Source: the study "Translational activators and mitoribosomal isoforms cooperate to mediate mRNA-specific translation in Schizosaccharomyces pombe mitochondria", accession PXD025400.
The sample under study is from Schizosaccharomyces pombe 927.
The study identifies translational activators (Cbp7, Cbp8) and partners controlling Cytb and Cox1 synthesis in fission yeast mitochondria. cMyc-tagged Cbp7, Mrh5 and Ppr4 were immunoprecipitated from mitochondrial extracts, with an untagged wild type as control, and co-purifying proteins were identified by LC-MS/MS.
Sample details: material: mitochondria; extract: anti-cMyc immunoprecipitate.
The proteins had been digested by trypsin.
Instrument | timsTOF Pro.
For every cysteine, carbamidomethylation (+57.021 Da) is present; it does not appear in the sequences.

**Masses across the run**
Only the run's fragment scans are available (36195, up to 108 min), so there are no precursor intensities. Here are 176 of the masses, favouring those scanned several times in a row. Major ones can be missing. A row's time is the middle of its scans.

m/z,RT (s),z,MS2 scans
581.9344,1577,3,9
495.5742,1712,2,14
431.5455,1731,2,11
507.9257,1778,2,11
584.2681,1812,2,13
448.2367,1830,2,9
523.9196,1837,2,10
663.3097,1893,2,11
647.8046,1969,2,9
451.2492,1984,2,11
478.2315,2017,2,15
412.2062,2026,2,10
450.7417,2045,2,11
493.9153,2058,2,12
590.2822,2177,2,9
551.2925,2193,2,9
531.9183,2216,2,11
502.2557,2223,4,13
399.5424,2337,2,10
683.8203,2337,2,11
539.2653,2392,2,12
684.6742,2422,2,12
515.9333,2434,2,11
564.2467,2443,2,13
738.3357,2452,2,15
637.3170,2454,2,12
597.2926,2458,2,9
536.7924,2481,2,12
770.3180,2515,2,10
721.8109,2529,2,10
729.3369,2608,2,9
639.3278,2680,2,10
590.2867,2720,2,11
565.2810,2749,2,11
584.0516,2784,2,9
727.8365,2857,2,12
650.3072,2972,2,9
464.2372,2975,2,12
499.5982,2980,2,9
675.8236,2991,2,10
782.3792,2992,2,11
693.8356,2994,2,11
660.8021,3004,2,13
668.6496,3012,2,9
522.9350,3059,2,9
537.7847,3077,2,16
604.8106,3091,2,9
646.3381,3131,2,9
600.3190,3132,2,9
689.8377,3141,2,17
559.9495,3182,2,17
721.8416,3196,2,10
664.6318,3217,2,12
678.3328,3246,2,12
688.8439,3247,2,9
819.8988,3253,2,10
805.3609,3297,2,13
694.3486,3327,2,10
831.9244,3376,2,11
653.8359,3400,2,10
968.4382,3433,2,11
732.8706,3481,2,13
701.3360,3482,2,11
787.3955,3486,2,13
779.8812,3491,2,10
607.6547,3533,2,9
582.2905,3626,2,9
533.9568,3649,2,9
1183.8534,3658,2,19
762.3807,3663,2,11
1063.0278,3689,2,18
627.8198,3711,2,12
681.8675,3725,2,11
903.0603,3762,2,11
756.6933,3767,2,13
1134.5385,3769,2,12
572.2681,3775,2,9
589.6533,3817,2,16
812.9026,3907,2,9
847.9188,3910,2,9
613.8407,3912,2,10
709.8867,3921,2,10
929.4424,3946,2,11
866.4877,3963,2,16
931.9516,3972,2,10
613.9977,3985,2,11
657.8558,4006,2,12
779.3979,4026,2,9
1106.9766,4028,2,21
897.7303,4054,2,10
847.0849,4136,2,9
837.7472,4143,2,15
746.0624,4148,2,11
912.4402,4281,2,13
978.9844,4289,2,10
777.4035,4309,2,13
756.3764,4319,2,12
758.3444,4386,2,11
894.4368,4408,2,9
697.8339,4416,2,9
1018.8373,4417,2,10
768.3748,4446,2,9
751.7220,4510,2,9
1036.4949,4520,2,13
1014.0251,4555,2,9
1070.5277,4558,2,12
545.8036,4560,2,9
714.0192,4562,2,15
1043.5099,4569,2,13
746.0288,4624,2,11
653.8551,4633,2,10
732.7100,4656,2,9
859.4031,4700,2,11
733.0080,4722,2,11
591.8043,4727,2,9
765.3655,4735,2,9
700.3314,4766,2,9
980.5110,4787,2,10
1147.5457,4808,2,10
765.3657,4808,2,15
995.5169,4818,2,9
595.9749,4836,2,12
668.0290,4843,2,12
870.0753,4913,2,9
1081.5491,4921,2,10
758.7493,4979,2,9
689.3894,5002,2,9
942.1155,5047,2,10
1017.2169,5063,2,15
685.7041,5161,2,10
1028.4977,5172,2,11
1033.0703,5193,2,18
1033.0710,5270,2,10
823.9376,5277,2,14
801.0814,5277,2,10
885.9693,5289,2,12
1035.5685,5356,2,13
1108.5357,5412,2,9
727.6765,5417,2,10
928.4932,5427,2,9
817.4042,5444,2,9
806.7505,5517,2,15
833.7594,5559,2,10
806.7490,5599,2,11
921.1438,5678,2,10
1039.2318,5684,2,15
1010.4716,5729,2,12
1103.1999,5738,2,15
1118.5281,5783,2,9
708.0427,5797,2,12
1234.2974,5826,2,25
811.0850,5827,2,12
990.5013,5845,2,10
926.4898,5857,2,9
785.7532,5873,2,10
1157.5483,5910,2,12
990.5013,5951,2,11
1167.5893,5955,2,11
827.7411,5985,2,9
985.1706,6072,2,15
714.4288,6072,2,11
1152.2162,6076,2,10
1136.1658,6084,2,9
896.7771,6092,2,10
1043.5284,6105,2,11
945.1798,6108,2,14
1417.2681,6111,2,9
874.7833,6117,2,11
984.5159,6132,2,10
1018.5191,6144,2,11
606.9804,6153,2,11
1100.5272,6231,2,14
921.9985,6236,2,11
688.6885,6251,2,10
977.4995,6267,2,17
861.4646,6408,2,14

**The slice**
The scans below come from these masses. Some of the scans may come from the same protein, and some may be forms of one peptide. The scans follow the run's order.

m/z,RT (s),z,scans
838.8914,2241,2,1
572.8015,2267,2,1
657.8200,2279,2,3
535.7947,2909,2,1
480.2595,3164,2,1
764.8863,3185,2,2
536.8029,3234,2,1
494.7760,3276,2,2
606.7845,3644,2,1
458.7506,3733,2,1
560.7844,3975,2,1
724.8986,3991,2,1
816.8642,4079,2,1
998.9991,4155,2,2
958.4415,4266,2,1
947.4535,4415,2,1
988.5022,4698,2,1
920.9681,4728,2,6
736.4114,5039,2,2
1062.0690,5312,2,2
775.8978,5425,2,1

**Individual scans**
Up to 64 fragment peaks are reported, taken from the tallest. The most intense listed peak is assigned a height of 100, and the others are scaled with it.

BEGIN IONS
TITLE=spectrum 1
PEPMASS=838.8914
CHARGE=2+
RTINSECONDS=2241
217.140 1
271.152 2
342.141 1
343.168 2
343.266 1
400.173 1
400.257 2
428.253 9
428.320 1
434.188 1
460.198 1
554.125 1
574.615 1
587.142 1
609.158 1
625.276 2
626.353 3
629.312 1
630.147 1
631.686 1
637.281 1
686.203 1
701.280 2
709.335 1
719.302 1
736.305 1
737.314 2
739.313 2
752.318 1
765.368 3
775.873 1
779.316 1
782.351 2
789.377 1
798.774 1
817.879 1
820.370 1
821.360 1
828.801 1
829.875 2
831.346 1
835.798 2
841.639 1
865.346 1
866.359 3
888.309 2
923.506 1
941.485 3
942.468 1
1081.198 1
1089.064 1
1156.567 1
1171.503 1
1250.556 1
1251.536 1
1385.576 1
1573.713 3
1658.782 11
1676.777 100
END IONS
Best hit: LKGEPTWEGNSSDKE
Conf.: 0.90
From: Cytochrome c oxidase assembly protein cox16, mitochondrial (cox16, Q9UTK1)
Fragment ions: 400.257 a4+, 428.253 b4+, 460.198 y4-H2O+, 625.276 y11++, 626.353 b6+, 736.305 y7+, 765.368 b14++, 782.351 y14++, 829.875 parent-H2O++, 865.346 y8+, 941.485 b8+, 1676.777 parent+

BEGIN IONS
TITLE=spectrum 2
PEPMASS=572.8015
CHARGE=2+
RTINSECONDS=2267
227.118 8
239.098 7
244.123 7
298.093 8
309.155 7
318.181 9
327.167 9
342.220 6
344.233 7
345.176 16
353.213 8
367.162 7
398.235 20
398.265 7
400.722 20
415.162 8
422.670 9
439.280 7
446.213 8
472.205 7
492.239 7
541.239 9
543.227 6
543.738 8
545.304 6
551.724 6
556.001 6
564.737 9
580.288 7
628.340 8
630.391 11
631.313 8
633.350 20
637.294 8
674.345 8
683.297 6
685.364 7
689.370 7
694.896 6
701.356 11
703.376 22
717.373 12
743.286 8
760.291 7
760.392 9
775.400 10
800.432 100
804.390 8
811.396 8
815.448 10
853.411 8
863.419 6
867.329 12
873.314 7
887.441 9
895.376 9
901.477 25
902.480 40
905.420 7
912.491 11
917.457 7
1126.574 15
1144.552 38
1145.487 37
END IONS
Best hit: DKTPASFGPPK
Conf.: 0.99
From: ADP-ribosylation factor guanine nucleotide-exchange factor sec72 (sec72, Q9P7V5)
Fragment ions: 327.167 b3-H2O+, 345.176 b3+, 398.235 y4+, 400.722 y8++, 545.304 y5+, 685.364 y7-H2O+, 703.376 y7+, 800.432 y8+, 804.390 b8+, 901.477 y9+

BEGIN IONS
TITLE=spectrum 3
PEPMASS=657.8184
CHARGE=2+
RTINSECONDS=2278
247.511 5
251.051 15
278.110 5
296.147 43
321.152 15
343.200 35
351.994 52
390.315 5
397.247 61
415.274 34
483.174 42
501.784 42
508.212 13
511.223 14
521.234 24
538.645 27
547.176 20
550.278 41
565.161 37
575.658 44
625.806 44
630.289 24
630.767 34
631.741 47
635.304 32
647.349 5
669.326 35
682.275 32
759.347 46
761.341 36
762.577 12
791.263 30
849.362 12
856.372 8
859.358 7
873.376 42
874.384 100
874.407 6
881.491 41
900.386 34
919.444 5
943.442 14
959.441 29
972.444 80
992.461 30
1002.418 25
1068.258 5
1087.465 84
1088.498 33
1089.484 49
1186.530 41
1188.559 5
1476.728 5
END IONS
Best hit: KVDVNEEYYR
Conf.: 0.99
From: Cytochrome c oxidase assembly protein cox16, mitochondrial (cox16, Q9UTK1)
Fragment ions: 321.152 y2-NH3+, 343.200 b3+, 630.289 y4+, 873.376 y6+, 959.441 b8-H2O+, 972.444 y7+, 1087.465 y8+, 1186.530 y9+

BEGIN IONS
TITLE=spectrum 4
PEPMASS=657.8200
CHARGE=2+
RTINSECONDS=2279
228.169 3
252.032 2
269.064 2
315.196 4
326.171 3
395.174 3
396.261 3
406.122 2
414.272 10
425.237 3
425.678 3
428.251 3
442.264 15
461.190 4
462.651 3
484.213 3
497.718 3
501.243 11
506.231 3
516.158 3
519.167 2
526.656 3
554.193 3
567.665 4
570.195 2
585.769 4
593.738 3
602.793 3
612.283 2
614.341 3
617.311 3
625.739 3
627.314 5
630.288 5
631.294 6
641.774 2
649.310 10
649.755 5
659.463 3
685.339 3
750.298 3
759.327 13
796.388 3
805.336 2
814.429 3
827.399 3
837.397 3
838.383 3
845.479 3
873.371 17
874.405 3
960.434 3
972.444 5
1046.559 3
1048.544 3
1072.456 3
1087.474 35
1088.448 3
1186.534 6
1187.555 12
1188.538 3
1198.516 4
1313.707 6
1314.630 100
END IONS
Same precursor as scan 3 and at about the same time. Shared peaks include that scan's y4+, y6+, y7+, y8+ and y9+.
Best hit: KVDVNEEYYR
Conf.: 0.99
From: Cytochrome c oxidase assembly protein cox16, mitochondrial (cox16, Q9UTK1)
Fragment ions: 228.169 b2+, 326.171 b3-NH3+, 414.272 a4+, 425.237 b4-NH3+, 442.264 b4+, 484.213 y3-NH3+, 501.243 y3+, 612.283 y4-H2O+, 630.288 y4+, 649.310 parent-NH3++, 685.339 b6+, 759.327 y5+, 796.388 b7-H2O+, 873.371 y6+, 960.434 b8-NH3+, 972.444 y7+, 1087.474 y8+, 1186.534 y9+, 1314.630 parent+

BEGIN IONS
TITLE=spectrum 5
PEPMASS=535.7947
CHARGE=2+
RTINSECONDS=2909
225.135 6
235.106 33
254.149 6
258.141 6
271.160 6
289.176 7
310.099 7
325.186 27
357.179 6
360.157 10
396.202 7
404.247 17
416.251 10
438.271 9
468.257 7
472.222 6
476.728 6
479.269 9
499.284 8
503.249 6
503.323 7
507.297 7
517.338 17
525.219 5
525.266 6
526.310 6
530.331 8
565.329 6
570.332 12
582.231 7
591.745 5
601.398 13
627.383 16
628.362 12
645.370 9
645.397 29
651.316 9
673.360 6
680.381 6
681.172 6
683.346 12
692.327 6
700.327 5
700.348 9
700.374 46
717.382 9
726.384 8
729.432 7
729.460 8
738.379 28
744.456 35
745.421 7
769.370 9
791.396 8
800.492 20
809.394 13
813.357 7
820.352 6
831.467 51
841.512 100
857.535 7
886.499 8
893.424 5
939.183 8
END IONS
Best hit: NDPVQISAVK
Conf.: 0.99
From: Uncharacterized membrane protein C3H7.05c (SPBC3H7.05c, O74380)
Fragment ions: 310.099 b3-NH3+, 325.186 int PVQ, 404.247 y4+, 438.271 int PVQI, 517.338 y5+, 627.383 y6-H2O+, 628.362 y6-NH3+, 645.397 y6+, 744.456 y7+, 841.512 y8+

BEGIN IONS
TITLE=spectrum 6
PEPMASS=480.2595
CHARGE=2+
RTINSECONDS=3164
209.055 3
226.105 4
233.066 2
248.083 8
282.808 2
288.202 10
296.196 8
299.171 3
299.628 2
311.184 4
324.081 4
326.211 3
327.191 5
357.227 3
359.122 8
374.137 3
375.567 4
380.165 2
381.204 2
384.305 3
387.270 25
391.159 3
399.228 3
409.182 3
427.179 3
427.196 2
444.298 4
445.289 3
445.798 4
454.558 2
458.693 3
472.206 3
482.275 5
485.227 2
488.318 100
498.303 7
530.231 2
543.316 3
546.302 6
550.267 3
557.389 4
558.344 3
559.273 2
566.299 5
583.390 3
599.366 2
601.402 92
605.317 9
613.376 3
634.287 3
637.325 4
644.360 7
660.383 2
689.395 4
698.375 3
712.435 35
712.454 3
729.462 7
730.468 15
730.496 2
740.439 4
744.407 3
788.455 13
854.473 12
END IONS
Best hit: DDQITVIR
Conf.: 0.99
From: Large ribosomal subunit protein uL24 (rpl26, P78946)
Fragment ions: 288.202 y2+, 359.122 b3+, 387.270 y3+, 472.206 b4+, 488.318 y4+, 583.390 y5-H2O+, 601.402 y5+, 712.435 y6-NH3+, 729.462 y6+

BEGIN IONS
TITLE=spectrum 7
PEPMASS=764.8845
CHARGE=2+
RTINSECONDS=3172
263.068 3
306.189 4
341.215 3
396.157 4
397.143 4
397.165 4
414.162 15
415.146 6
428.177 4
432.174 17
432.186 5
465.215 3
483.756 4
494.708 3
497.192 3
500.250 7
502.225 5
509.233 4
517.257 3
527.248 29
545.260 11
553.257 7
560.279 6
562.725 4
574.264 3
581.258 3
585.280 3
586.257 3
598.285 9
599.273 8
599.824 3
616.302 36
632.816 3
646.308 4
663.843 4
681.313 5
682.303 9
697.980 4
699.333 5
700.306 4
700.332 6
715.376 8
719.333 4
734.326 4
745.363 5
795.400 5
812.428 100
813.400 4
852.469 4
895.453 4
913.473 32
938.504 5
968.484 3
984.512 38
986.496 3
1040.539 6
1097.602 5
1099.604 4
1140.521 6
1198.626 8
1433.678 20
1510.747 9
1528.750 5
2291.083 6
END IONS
Best hit: SNETIATPVPDAASR
Conf.: 0.99
From: ADP-ribosylation factor guanine nucleotide-exchange factor sec72 (sec72, Q9P7V5)
Fragment ions: 414.162 b4-H2O+, 415.146 b4-NH3+, 432.174 b4+, 483.756 y10-H2O++, 502.225 y5-NH3+, 527.248 b5-H2O+, 545.260 b5+, 598.285 b6-H2O+, 599.273 b6-NH3+, 599.824 y12++, 616.302 b6+, 699.333 b7-H2O+, 700.306 b7-NH3+, 715.376 y7+, 795.400 y8-NH3+, 812.428 y8+, 895.453 b9-H2O+, 913.473 b9+, 984.512 y10+, 1097.602 y11+

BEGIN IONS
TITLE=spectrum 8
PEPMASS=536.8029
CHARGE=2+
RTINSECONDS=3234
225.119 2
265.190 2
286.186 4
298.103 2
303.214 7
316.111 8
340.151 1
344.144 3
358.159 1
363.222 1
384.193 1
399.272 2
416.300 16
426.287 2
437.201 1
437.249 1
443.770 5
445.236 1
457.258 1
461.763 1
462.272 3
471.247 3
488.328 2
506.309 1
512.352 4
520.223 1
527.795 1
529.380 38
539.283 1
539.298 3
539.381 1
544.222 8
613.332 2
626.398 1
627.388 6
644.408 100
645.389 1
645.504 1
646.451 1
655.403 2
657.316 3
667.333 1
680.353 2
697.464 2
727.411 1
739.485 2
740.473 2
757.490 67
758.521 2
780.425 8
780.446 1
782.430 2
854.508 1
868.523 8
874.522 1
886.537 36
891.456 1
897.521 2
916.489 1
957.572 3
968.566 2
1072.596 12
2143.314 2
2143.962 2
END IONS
Best hit: DAELDIIKR
Conf.: 0.99
From: Cytochrome c oxidase assembly protein cox16, mitochondrial (cox16, Q9UTK1)
Fragment ions: 265.190 y4++, 286.186 y2-NH3+, 298.103 b3-H2O+, 303.214 y2+, 316.111 b3+, 340.151 int ELD-H2O, 358.159 int ELD, 399.272 y3-NH3+, 416.300 y3+, 443.770 y7++, 471.247 int ELDI, 512.352 y4-NH3+, 527.795 parent-H2O++, 529.380 y4+, 544.222 b5+, 626.398 y5-H2O+, 627.388 y5-NH3+, 644.408 y5+, 657.316 b6+, 739.485 y6-H2O+, 740.473 y6-NH3+, 757.490 y6+, 868.523 y7-H2O+, 886.537 y7+, 957.572 y8+, 1072.596 parent+

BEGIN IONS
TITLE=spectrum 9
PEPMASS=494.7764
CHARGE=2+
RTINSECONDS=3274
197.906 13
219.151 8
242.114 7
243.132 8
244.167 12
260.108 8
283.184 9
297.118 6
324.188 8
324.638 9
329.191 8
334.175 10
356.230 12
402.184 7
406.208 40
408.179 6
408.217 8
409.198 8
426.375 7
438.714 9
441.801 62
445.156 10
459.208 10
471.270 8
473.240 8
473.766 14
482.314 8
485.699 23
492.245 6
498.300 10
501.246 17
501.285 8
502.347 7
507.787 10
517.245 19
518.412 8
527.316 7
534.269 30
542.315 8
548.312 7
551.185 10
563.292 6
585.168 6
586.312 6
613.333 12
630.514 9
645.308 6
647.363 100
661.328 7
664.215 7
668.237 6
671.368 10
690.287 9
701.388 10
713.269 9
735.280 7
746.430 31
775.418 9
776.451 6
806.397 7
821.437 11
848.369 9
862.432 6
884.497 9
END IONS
Best hit: ELVLQCVK
Conf.: 0.75
From: ADP-ribosylation factor guanine nucleotide-exchange factor sec72 (sec72, Q9P7V5), if the peptide is right
Fragment ions: 243.132 b2+, 324.188 b3-H2O+, 406.208 y3+, 501.246 int VLQC, 517.245 y4-NH3+, 534.269 y4+, 647.363 y5+, 746.430 y6+

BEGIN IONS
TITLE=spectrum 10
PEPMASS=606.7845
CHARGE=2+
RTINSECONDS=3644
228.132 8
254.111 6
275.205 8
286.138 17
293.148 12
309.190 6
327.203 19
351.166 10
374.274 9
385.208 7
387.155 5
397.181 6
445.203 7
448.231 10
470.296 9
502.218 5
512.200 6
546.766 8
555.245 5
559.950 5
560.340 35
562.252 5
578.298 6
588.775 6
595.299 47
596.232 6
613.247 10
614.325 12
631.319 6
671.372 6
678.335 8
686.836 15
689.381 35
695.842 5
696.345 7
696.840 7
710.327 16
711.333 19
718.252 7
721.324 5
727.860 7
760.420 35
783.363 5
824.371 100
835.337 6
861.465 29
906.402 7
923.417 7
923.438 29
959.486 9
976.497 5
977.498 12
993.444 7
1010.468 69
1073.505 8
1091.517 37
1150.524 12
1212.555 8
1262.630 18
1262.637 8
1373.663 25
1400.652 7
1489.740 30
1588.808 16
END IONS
Best hit: TTSVNDFWSR
Conf.: 0.99
From: Uncharacterized membrane protein C3H7.05c (SPBC3H7.05c, O74380)
Fragment ions: 448.231 y3+, 595.299 y4+, 710.327 y5+, 824.371 y6+, 923.438 y7+, 993.444 y8-NH3+, 1010.468 y8+

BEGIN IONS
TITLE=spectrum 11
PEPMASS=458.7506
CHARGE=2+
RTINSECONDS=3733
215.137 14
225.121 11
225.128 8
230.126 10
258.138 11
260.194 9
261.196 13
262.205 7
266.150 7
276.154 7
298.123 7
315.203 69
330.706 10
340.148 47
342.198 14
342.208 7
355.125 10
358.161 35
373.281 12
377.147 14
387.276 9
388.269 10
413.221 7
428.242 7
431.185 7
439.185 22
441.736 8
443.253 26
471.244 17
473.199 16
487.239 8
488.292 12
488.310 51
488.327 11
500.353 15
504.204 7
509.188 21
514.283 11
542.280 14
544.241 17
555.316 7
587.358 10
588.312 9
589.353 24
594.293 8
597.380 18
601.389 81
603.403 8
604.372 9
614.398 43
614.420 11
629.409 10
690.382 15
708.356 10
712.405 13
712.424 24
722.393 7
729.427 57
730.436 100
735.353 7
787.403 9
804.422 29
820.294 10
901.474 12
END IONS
Against scan 8, this peptide measures about 156.10 Da lighter. Shifted by that mass: scan 8's y3+ to 260.194 (y2+ here), y4+ to 373.281 (y3+ here), y5+ to 488.310 (y4+ here), y6+ to 601.389 (y5+ here), y7+ to 730.436 (y6+ here).
Best hit: DAELDIIK
Conf.: 0.99
From: Cytochrome c oxidase assembly protein cox16, mitochondrial (cox16, Q9UTK1)
Fragment ions: 260.194 y2+, 340.148 int ELD-H2O, 358.161 int ELD, 373.281 y3+, 471.244 int ELDI, 488.310 y4+, 601.389 y5+, 712.424 y6-H2O+, 730.436 y6+

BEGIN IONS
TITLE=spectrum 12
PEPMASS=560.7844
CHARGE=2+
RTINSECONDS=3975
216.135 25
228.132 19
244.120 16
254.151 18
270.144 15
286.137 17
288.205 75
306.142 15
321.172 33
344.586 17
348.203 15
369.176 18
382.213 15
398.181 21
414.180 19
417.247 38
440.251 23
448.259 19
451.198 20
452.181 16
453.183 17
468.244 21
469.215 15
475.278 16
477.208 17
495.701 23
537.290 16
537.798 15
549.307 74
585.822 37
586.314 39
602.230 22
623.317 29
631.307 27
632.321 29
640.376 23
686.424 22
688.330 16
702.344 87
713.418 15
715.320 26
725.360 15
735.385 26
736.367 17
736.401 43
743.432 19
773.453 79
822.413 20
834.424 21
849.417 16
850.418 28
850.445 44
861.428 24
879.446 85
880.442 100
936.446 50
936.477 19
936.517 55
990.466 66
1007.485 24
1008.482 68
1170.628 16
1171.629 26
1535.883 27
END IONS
Best hit: LASFAYFSSK
Conf.: 0.99
From: ADP-ribosylation factor guanine nucleotide-exchange factor sec72 (sec72, Q9P7V5)
Fragment ions: 216.135 y2-H2O+, 254.151 b3-H2O+, 321.172 y3+, 468.244 y4+, 631.307 y5+, 702.344 y6+, 849.417 y7+, 936.446 y8+, 990.466 y9-NH3+, 1007.485 y9+
Probably mixed in: IEGSWTGMLK (2+), giving 448.259 y4+, 549.307 y5+, 735.385 y6+, 822.413 y7+, 1008.482 y9+

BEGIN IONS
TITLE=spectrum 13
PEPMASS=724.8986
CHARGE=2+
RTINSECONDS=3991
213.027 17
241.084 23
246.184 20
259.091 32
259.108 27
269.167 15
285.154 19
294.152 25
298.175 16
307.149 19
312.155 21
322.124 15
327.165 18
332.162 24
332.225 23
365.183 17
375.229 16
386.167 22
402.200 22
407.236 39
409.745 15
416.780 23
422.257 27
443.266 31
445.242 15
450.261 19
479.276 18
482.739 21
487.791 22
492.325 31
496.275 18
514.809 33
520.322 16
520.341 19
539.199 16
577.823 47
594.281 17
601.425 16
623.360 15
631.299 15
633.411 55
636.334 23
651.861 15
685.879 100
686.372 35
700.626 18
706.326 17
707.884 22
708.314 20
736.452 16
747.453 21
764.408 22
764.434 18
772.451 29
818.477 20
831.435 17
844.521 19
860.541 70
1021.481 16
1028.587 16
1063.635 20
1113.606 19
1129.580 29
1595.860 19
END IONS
Best hit: VGHILLNLNAQQE
Conf.: 0.99
From: ADP-ribosylation factor guanine nucleotide-exchange factor sec72 (sec72, Q9P7V5)
Fragment ions: 259.091 y2-NH3+, 294.152 b3+, 386.167 y3-H2O+, 407.236 b4+, 422.257 b8-NH3++, 479.276 b9-NH3++, 487.791 b9++, 492.325 a5+, 520.322 b5+, 633.411 b6+, 747.453 b7+, 860.541 b8+, 1028.587 b10-NH3+

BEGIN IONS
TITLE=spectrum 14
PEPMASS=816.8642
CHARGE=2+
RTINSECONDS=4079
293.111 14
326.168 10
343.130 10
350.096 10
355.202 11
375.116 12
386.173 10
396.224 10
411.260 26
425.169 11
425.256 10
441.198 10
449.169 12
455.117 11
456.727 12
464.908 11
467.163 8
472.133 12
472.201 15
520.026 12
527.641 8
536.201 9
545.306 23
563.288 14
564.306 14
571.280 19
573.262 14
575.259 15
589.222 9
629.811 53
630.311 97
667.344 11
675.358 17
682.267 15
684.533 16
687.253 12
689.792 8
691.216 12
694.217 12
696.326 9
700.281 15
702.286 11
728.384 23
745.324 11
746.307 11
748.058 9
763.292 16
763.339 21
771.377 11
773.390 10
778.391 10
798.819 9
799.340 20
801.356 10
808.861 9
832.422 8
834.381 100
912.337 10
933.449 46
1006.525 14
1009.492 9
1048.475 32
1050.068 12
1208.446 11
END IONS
Best hit: GDSDPLDVCEIGEAR
Conf.: 0.90
From: Inorganic pyrophosphatase (ppa1, P19117)
Fragment ions: 375.116 b4+, 441.198 int DPLD, 545.306 y5+, 629.811 y11++, 682.267 b7-H2O+, 700.281 b7+, 834.381 y7+, 933.449 y8+, 1048.475 y9+

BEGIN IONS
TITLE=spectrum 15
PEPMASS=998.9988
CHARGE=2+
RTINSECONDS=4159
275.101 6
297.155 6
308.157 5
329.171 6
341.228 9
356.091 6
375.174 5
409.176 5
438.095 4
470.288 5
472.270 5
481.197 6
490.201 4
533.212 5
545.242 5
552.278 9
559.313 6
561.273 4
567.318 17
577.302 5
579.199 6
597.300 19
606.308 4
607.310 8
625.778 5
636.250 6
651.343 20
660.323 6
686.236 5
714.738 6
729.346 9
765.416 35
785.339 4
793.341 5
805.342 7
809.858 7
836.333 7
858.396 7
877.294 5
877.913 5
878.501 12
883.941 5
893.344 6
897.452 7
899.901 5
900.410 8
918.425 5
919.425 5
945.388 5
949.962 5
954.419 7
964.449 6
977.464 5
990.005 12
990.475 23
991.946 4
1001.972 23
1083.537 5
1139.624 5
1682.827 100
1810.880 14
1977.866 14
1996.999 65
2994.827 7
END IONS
Best hit: VSQPSETENFLPTPEPPK
Conf.: 0.90
From: Uncharacterized protein C1D4.02c (SPAC1D4.02c, Q10149)
Fragment ions: 297.155 b3-H2O+, 567.318 y5+, 651.343 y6-NH3+, 729.346 b7+, 765.416 y7+, 858.396 b8+, 878.501 y8+, 954.419 b9-H2O+, 990.005 parent-H2O++, 990.475 parent-NH3++, 1139.624 y10+, 1682.827 y15+, 1810.880 y16+, 1996.999 parent+

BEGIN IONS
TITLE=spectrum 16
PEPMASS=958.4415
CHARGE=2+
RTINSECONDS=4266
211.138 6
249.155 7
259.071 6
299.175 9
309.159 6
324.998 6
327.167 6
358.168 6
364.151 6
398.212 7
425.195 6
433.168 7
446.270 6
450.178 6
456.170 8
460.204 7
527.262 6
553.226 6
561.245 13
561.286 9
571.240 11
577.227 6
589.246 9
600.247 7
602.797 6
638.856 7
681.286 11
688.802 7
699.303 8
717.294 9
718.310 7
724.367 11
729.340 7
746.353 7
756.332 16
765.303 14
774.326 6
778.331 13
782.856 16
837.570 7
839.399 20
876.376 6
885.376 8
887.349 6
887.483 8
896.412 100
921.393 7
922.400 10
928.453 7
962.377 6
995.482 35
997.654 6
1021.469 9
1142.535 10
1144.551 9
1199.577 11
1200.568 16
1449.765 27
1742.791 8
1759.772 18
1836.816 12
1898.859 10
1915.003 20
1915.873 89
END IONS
Best hit: GVSTDEQGFVGDYDALSR
Conf.: 0.99
From: ADP-ribosylation factor guanine nucleotide-exchange factor sec72 (sec72, Q9P7V5)
Fragment ions: 327.167 b4-H2O+, 446.270 y4+, 460.204 b5+, 571.240 b6-H2O+, 589.246 b6+, 699.303 b7-H2O+, 717.294 b7+, 724.367 y6+, 774.326 b8+, 839.399 y7+, 896.412 y8+, 921.393 b9+, 995.482 y9+, 1142.535 y10+, 1199.577 y11+, 1759.772 y16+, 1915.873 parent+

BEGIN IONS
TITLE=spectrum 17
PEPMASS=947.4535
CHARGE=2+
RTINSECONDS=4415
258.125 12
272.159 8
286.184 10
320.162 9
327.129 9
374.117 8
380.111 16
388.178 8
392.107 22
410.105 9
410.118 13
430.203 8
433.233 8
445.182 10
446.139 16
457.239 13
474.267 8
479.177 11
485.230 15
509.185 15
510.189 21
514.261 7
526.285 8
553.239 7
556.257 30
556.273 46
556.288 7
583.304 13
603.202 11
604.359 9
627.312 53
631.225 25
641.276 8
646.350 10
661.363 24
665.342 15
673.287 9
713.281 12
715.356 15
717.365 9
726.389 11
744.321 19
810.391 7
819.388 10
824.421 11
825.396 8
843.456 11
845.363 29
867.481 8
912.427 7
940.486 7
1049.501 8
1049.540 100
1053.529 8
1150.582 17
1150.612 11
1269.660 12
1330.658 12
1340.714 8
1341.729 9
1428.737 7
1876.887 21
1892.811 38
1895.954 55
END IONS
Best hit: AWEEDLTPQYGNLTTR
Conf.: 0.90
From: Transport protein particle subunit trs85-1 (trs85-1, O94731)
Fragment ions: 258.125 b2+, 374.117 int EED, 631.225 b5+, 661.363 y6+, 744.321 b6+, 810.391 y14-NH3++, 824.421 y7+, 845.363 b7+, 1049.540 y9+, 1150.582 y10+

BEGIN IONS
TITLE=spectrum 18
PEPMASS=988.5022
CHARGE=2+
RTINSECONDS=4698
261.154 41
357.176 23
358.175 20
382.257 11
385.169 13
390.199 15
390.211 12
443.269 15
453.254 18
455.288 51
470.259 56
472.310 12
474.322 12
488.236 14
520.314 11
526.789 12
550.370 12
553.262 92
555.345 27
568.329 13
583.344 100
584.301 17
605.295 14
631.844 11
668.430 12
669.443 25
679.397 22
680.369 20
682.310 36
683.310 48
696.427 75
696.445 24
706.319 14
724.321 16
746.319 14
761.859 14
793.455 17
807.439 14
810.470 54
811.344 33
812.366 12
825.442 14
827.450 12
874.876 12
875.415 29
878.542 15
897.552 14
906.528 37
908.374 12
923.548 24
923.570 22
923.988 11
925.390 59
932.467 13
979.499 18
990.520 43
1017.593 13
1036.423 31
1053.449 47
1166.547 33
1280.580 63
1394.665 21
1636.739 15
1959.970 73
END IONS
Best hit: ILLDQLNLQNEEYENK
Conf.: 0.99
From: Cytochrome c oxidase assembly protein cox16, mitochondrial (cox16, Q9UTK1)
Fragment ions: 261.154 y2+, 357.176 int LDQ, 390.199 y3+, 455.288 b4+, 470.259 int LLDQ, 553.262 y4+, 583.344 b5+, 668.430 a6+, 679.397 b6-NH3+, 682.310 y5+, 696.427 b6+, 793.455 b7-NH3+, 810.470 b7+, 811.344 y6+, 875.415 y14++, 906.528 b8-NH3+, 908.374 y7-NH3+, 923.548 b8+, 925.390 y7+, 979.499 parent-H2O++, 1036.423 y8-NH3+, 1053.449 y8+, 1166.547 y9+, 1280.580 y10+, 1636.739 y13+

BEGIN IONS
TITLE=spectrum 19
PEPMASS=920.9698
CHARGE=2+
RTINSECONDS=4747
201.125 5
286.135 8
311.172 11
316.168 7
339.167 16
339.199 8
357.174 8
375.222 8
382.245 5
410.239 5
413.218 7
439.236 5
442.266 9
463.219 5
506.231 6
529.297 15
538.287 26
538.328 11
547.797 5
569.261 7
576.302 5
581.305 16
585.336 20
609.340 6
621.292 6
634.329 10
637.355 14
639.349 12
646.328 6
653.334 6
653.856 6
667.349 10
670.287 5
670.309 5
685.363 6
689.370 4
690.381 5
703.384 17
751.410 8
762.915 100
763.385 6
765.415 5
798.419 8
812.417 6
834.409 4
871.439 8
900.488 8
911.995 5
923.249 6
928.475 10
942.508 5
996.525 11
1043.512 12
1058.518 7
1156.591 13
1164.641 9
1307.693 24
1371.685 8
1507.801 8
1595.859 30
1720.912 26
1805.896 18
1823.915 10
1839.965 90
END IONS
Best hit: EVGALNTLDYQVYVEK
Conf.: 0.99
From: Inorganic pyrophosphatase (ppa1, P19117)
Fragment ions: 201.125 a2+, 286.135 b3+, 339.167 b4-H2O+, 357.174 b4+, 375.222 y3+, 442.266 int LNTL, 538.287 y4+, 637.355 y5+, 667.349 b7-H2O+, 685.363 b7+, 765.415 y6+, 928.475 y7+, 1043.512 y8+, 1058.518 b10-H2O+, 1156.591 y9+, 1371.685 y11+

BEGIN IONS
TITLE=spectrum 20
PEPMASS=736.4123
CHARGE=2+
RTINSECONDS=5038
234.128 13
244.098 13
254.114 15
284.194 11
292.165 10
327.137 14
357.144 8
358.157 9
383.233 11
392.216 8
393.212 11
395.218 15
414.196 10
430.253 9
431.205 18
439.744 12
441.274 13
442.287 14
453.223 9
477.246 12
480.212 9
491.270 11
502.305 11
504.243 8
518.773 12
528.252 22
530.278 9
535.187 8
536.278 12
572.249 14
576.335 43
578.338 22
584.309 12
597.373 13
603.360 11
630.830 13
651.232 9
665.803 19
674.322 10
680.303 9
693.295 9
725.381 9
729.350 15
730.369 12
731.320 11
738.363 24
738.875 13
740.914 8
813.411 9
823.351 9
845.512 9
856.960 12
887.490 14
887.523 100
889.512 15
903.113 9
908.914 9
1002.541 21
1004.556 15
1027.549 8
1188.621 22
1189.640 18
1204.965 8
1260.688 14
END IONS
Best hit: VIAWDPTIALTGSK
Conf.: 0.90
From: Uncharacterized membrane protein C3H7.05c (SPBC3H7.05c, O74380)
Fragment ions: 284.194 b3+, 392.216 y4+, 576.335 y6+, 887.523 y9+, 1002.541 y10+, 1188.621 y11+

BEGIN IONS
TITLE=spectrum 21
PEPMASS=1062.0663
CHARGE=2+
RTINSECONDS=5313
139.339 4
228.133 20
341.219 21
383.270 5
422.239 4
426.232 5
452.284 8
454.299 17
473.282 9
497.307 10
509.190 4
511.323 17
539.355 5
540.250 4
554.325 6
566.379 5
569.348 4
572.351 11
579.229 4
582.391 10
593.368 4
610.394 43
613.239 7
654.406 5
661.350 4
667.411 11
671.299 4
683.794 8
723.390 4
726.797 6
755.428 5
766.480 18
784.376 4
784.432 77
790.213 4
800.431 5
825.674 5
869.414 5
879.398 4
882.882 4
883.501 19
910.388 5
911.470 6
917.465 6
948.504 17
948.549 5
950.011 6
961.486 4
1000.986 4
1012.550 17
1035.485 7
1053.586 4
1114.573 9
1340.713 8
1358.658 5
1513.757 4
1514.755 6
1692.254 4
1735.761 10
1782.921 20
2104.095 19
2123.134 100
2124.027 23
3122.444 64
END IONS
Best hit: VQLIGVGVDETEVPDVINAR
Conf.: 0.99
From: ADP-ribosylation factor guanine nucleotide-exchange factor sec72 (sec72, Q9P7V5)
Fragment ions: 228.133 b2+, 341.219 b3+, 454.299 b4+, 473.282 y4+, 511.323 b5+, 572.351 y5+, 593.368 b6-NH3+, 610.394 b6+, 667.411 b7+, 766.480 b8+, 784.432 y7+, 883.501 y8+, 948.504 y18++, 1012.550 y9+, 1513.757 y14+, 1514.755 y14+ isotope, 1782.921 y17+, 2123.134 parent+

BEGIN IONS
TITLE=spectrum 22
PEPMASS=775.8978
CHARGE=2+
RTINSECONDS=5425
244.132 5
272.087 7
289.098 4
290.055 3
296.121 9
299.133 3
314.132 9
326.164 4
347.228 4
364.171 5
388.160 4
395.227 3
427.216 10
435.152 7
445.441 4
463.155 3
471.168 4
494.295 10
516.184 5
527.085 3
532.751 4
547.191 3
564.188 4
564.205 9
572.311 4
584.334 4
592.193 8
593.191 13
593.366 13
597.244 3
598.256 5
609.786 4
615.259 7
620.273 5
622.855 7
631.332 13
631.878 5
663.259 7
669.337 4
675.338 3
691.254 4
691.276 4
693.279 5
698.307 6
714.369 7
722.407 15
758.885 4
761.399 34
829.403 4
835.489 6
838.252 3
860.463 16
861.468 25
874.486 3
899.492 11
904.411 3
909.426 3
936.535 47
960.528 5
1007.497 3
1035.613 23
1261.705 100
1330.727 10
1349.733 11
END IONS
Best hit: DSSPEVTLEVFSLK
Conf.: 0.99
From: Uncharacterized protein C1D4.02c (SPAC1D4.02c, Q10149)
Fragment ions: 272.087 b3-H2O+, 296.121 int SPE-H2O, 314.132 int SPE, 347.228 y3+, 427.216 int PEVT, 494.295 y4+, 593.366 y5+, 597.244 b6-H2O+, 615.259 b6+, 722.407 y6+, 835.489 y7+, 936.535 y8+, 1035.613 y9+, 1261.705 y11+, 1330.727 y12-H2O+

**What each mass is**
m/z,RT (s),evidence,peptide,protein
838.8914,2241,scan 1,LKGEPTWEGNSSDKE,cox16
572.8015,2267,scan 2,DKTPASFGPPK,sec72
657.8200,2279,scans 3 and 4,KVDVNEEYYR,cox16
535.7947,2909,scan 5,NDPVQISAVK,SPBC3H7.05c
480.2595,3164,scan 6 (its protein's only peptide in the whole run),DDQITVIR,rpl26 (rests on one peptide)
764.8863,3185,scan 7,SNETIATPVPDAASR,sec72
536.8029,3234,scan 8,DAELDIIKR,cox16
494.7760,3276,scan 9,ELVLQCVK (uncertain),"sec72, if the peptide is right"
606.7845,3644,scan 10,TTSVNDFWSR,SPBC3H7.05c
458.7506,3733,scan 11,DAELDIIK,cox16
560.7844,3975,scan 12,LASFAYFSSK,sec72
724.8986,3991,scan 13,VGHILLNLNAQQE,sec72
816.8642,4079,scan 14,GDSDPLDVCEIGEAR,ppa1
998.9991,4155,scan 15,VSQPSETENFLPTPEPPK,SPAC1D4.02c
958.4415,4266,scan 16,GVSTDEQGFVGDYDALSR,sec72
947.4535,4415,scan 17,AWEEDLTPQYGNLTTR,trs85-1
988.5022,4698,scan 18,ILLDQLNLQNEEYENK,cox16
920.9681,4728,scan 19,EVGALNTLDYQVYVEK,ppa1
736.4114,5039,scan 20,VIAWDPTIALTGSK,SPBC3H7.05c
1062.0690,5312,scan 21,VQLIGVGVDETEVPDVINAR,sec72
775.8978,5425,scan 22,DSSPEVTLEVFSLK,SPAC1D4.02c

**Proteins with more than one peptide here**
- Scans 1, 3, 4, 8, 11 and 18: 5 peptides of Cytochrome c oxidase assembly protein cox16, mitochondrial (cox16, Q9UTK1). These scans cover residues 58-66, 69-94 and 99-113 of its 113 residues.
- Scans 2, 7, 12, 13, 16 and 21: 6 peptides of ADP-ribosylation factor guanine nucleotide-exchange factor sec72 (sec72, Q9P7V5). These scans cover residues 109-123, 211-231, 651-668, 1080-1099 and 1810-1822 of its 1822 residues. Scan 9 may belong here too.
- Scans 5, 10 and 20: 3 peptides of Uncharacterized membrane protein C3H7.05c (SPBC3H7.05c, O74380). These scans cover residues 102-111, 238-247 and 259-272 of its 357 residues.
- Scans 14 and 19: 2 peptides of Inorganic pyrophosphatase (ppa1, P19117). These scans cover residues 8-23 and 116-130 of its 289 residues.
- Scans 15 and 22: 2 peptides of Uncharacterized protein C1D4.02c (SPAC1D4.02c, Q10149). These scans cover residues 73-86 and 238-255 of its 345 residues.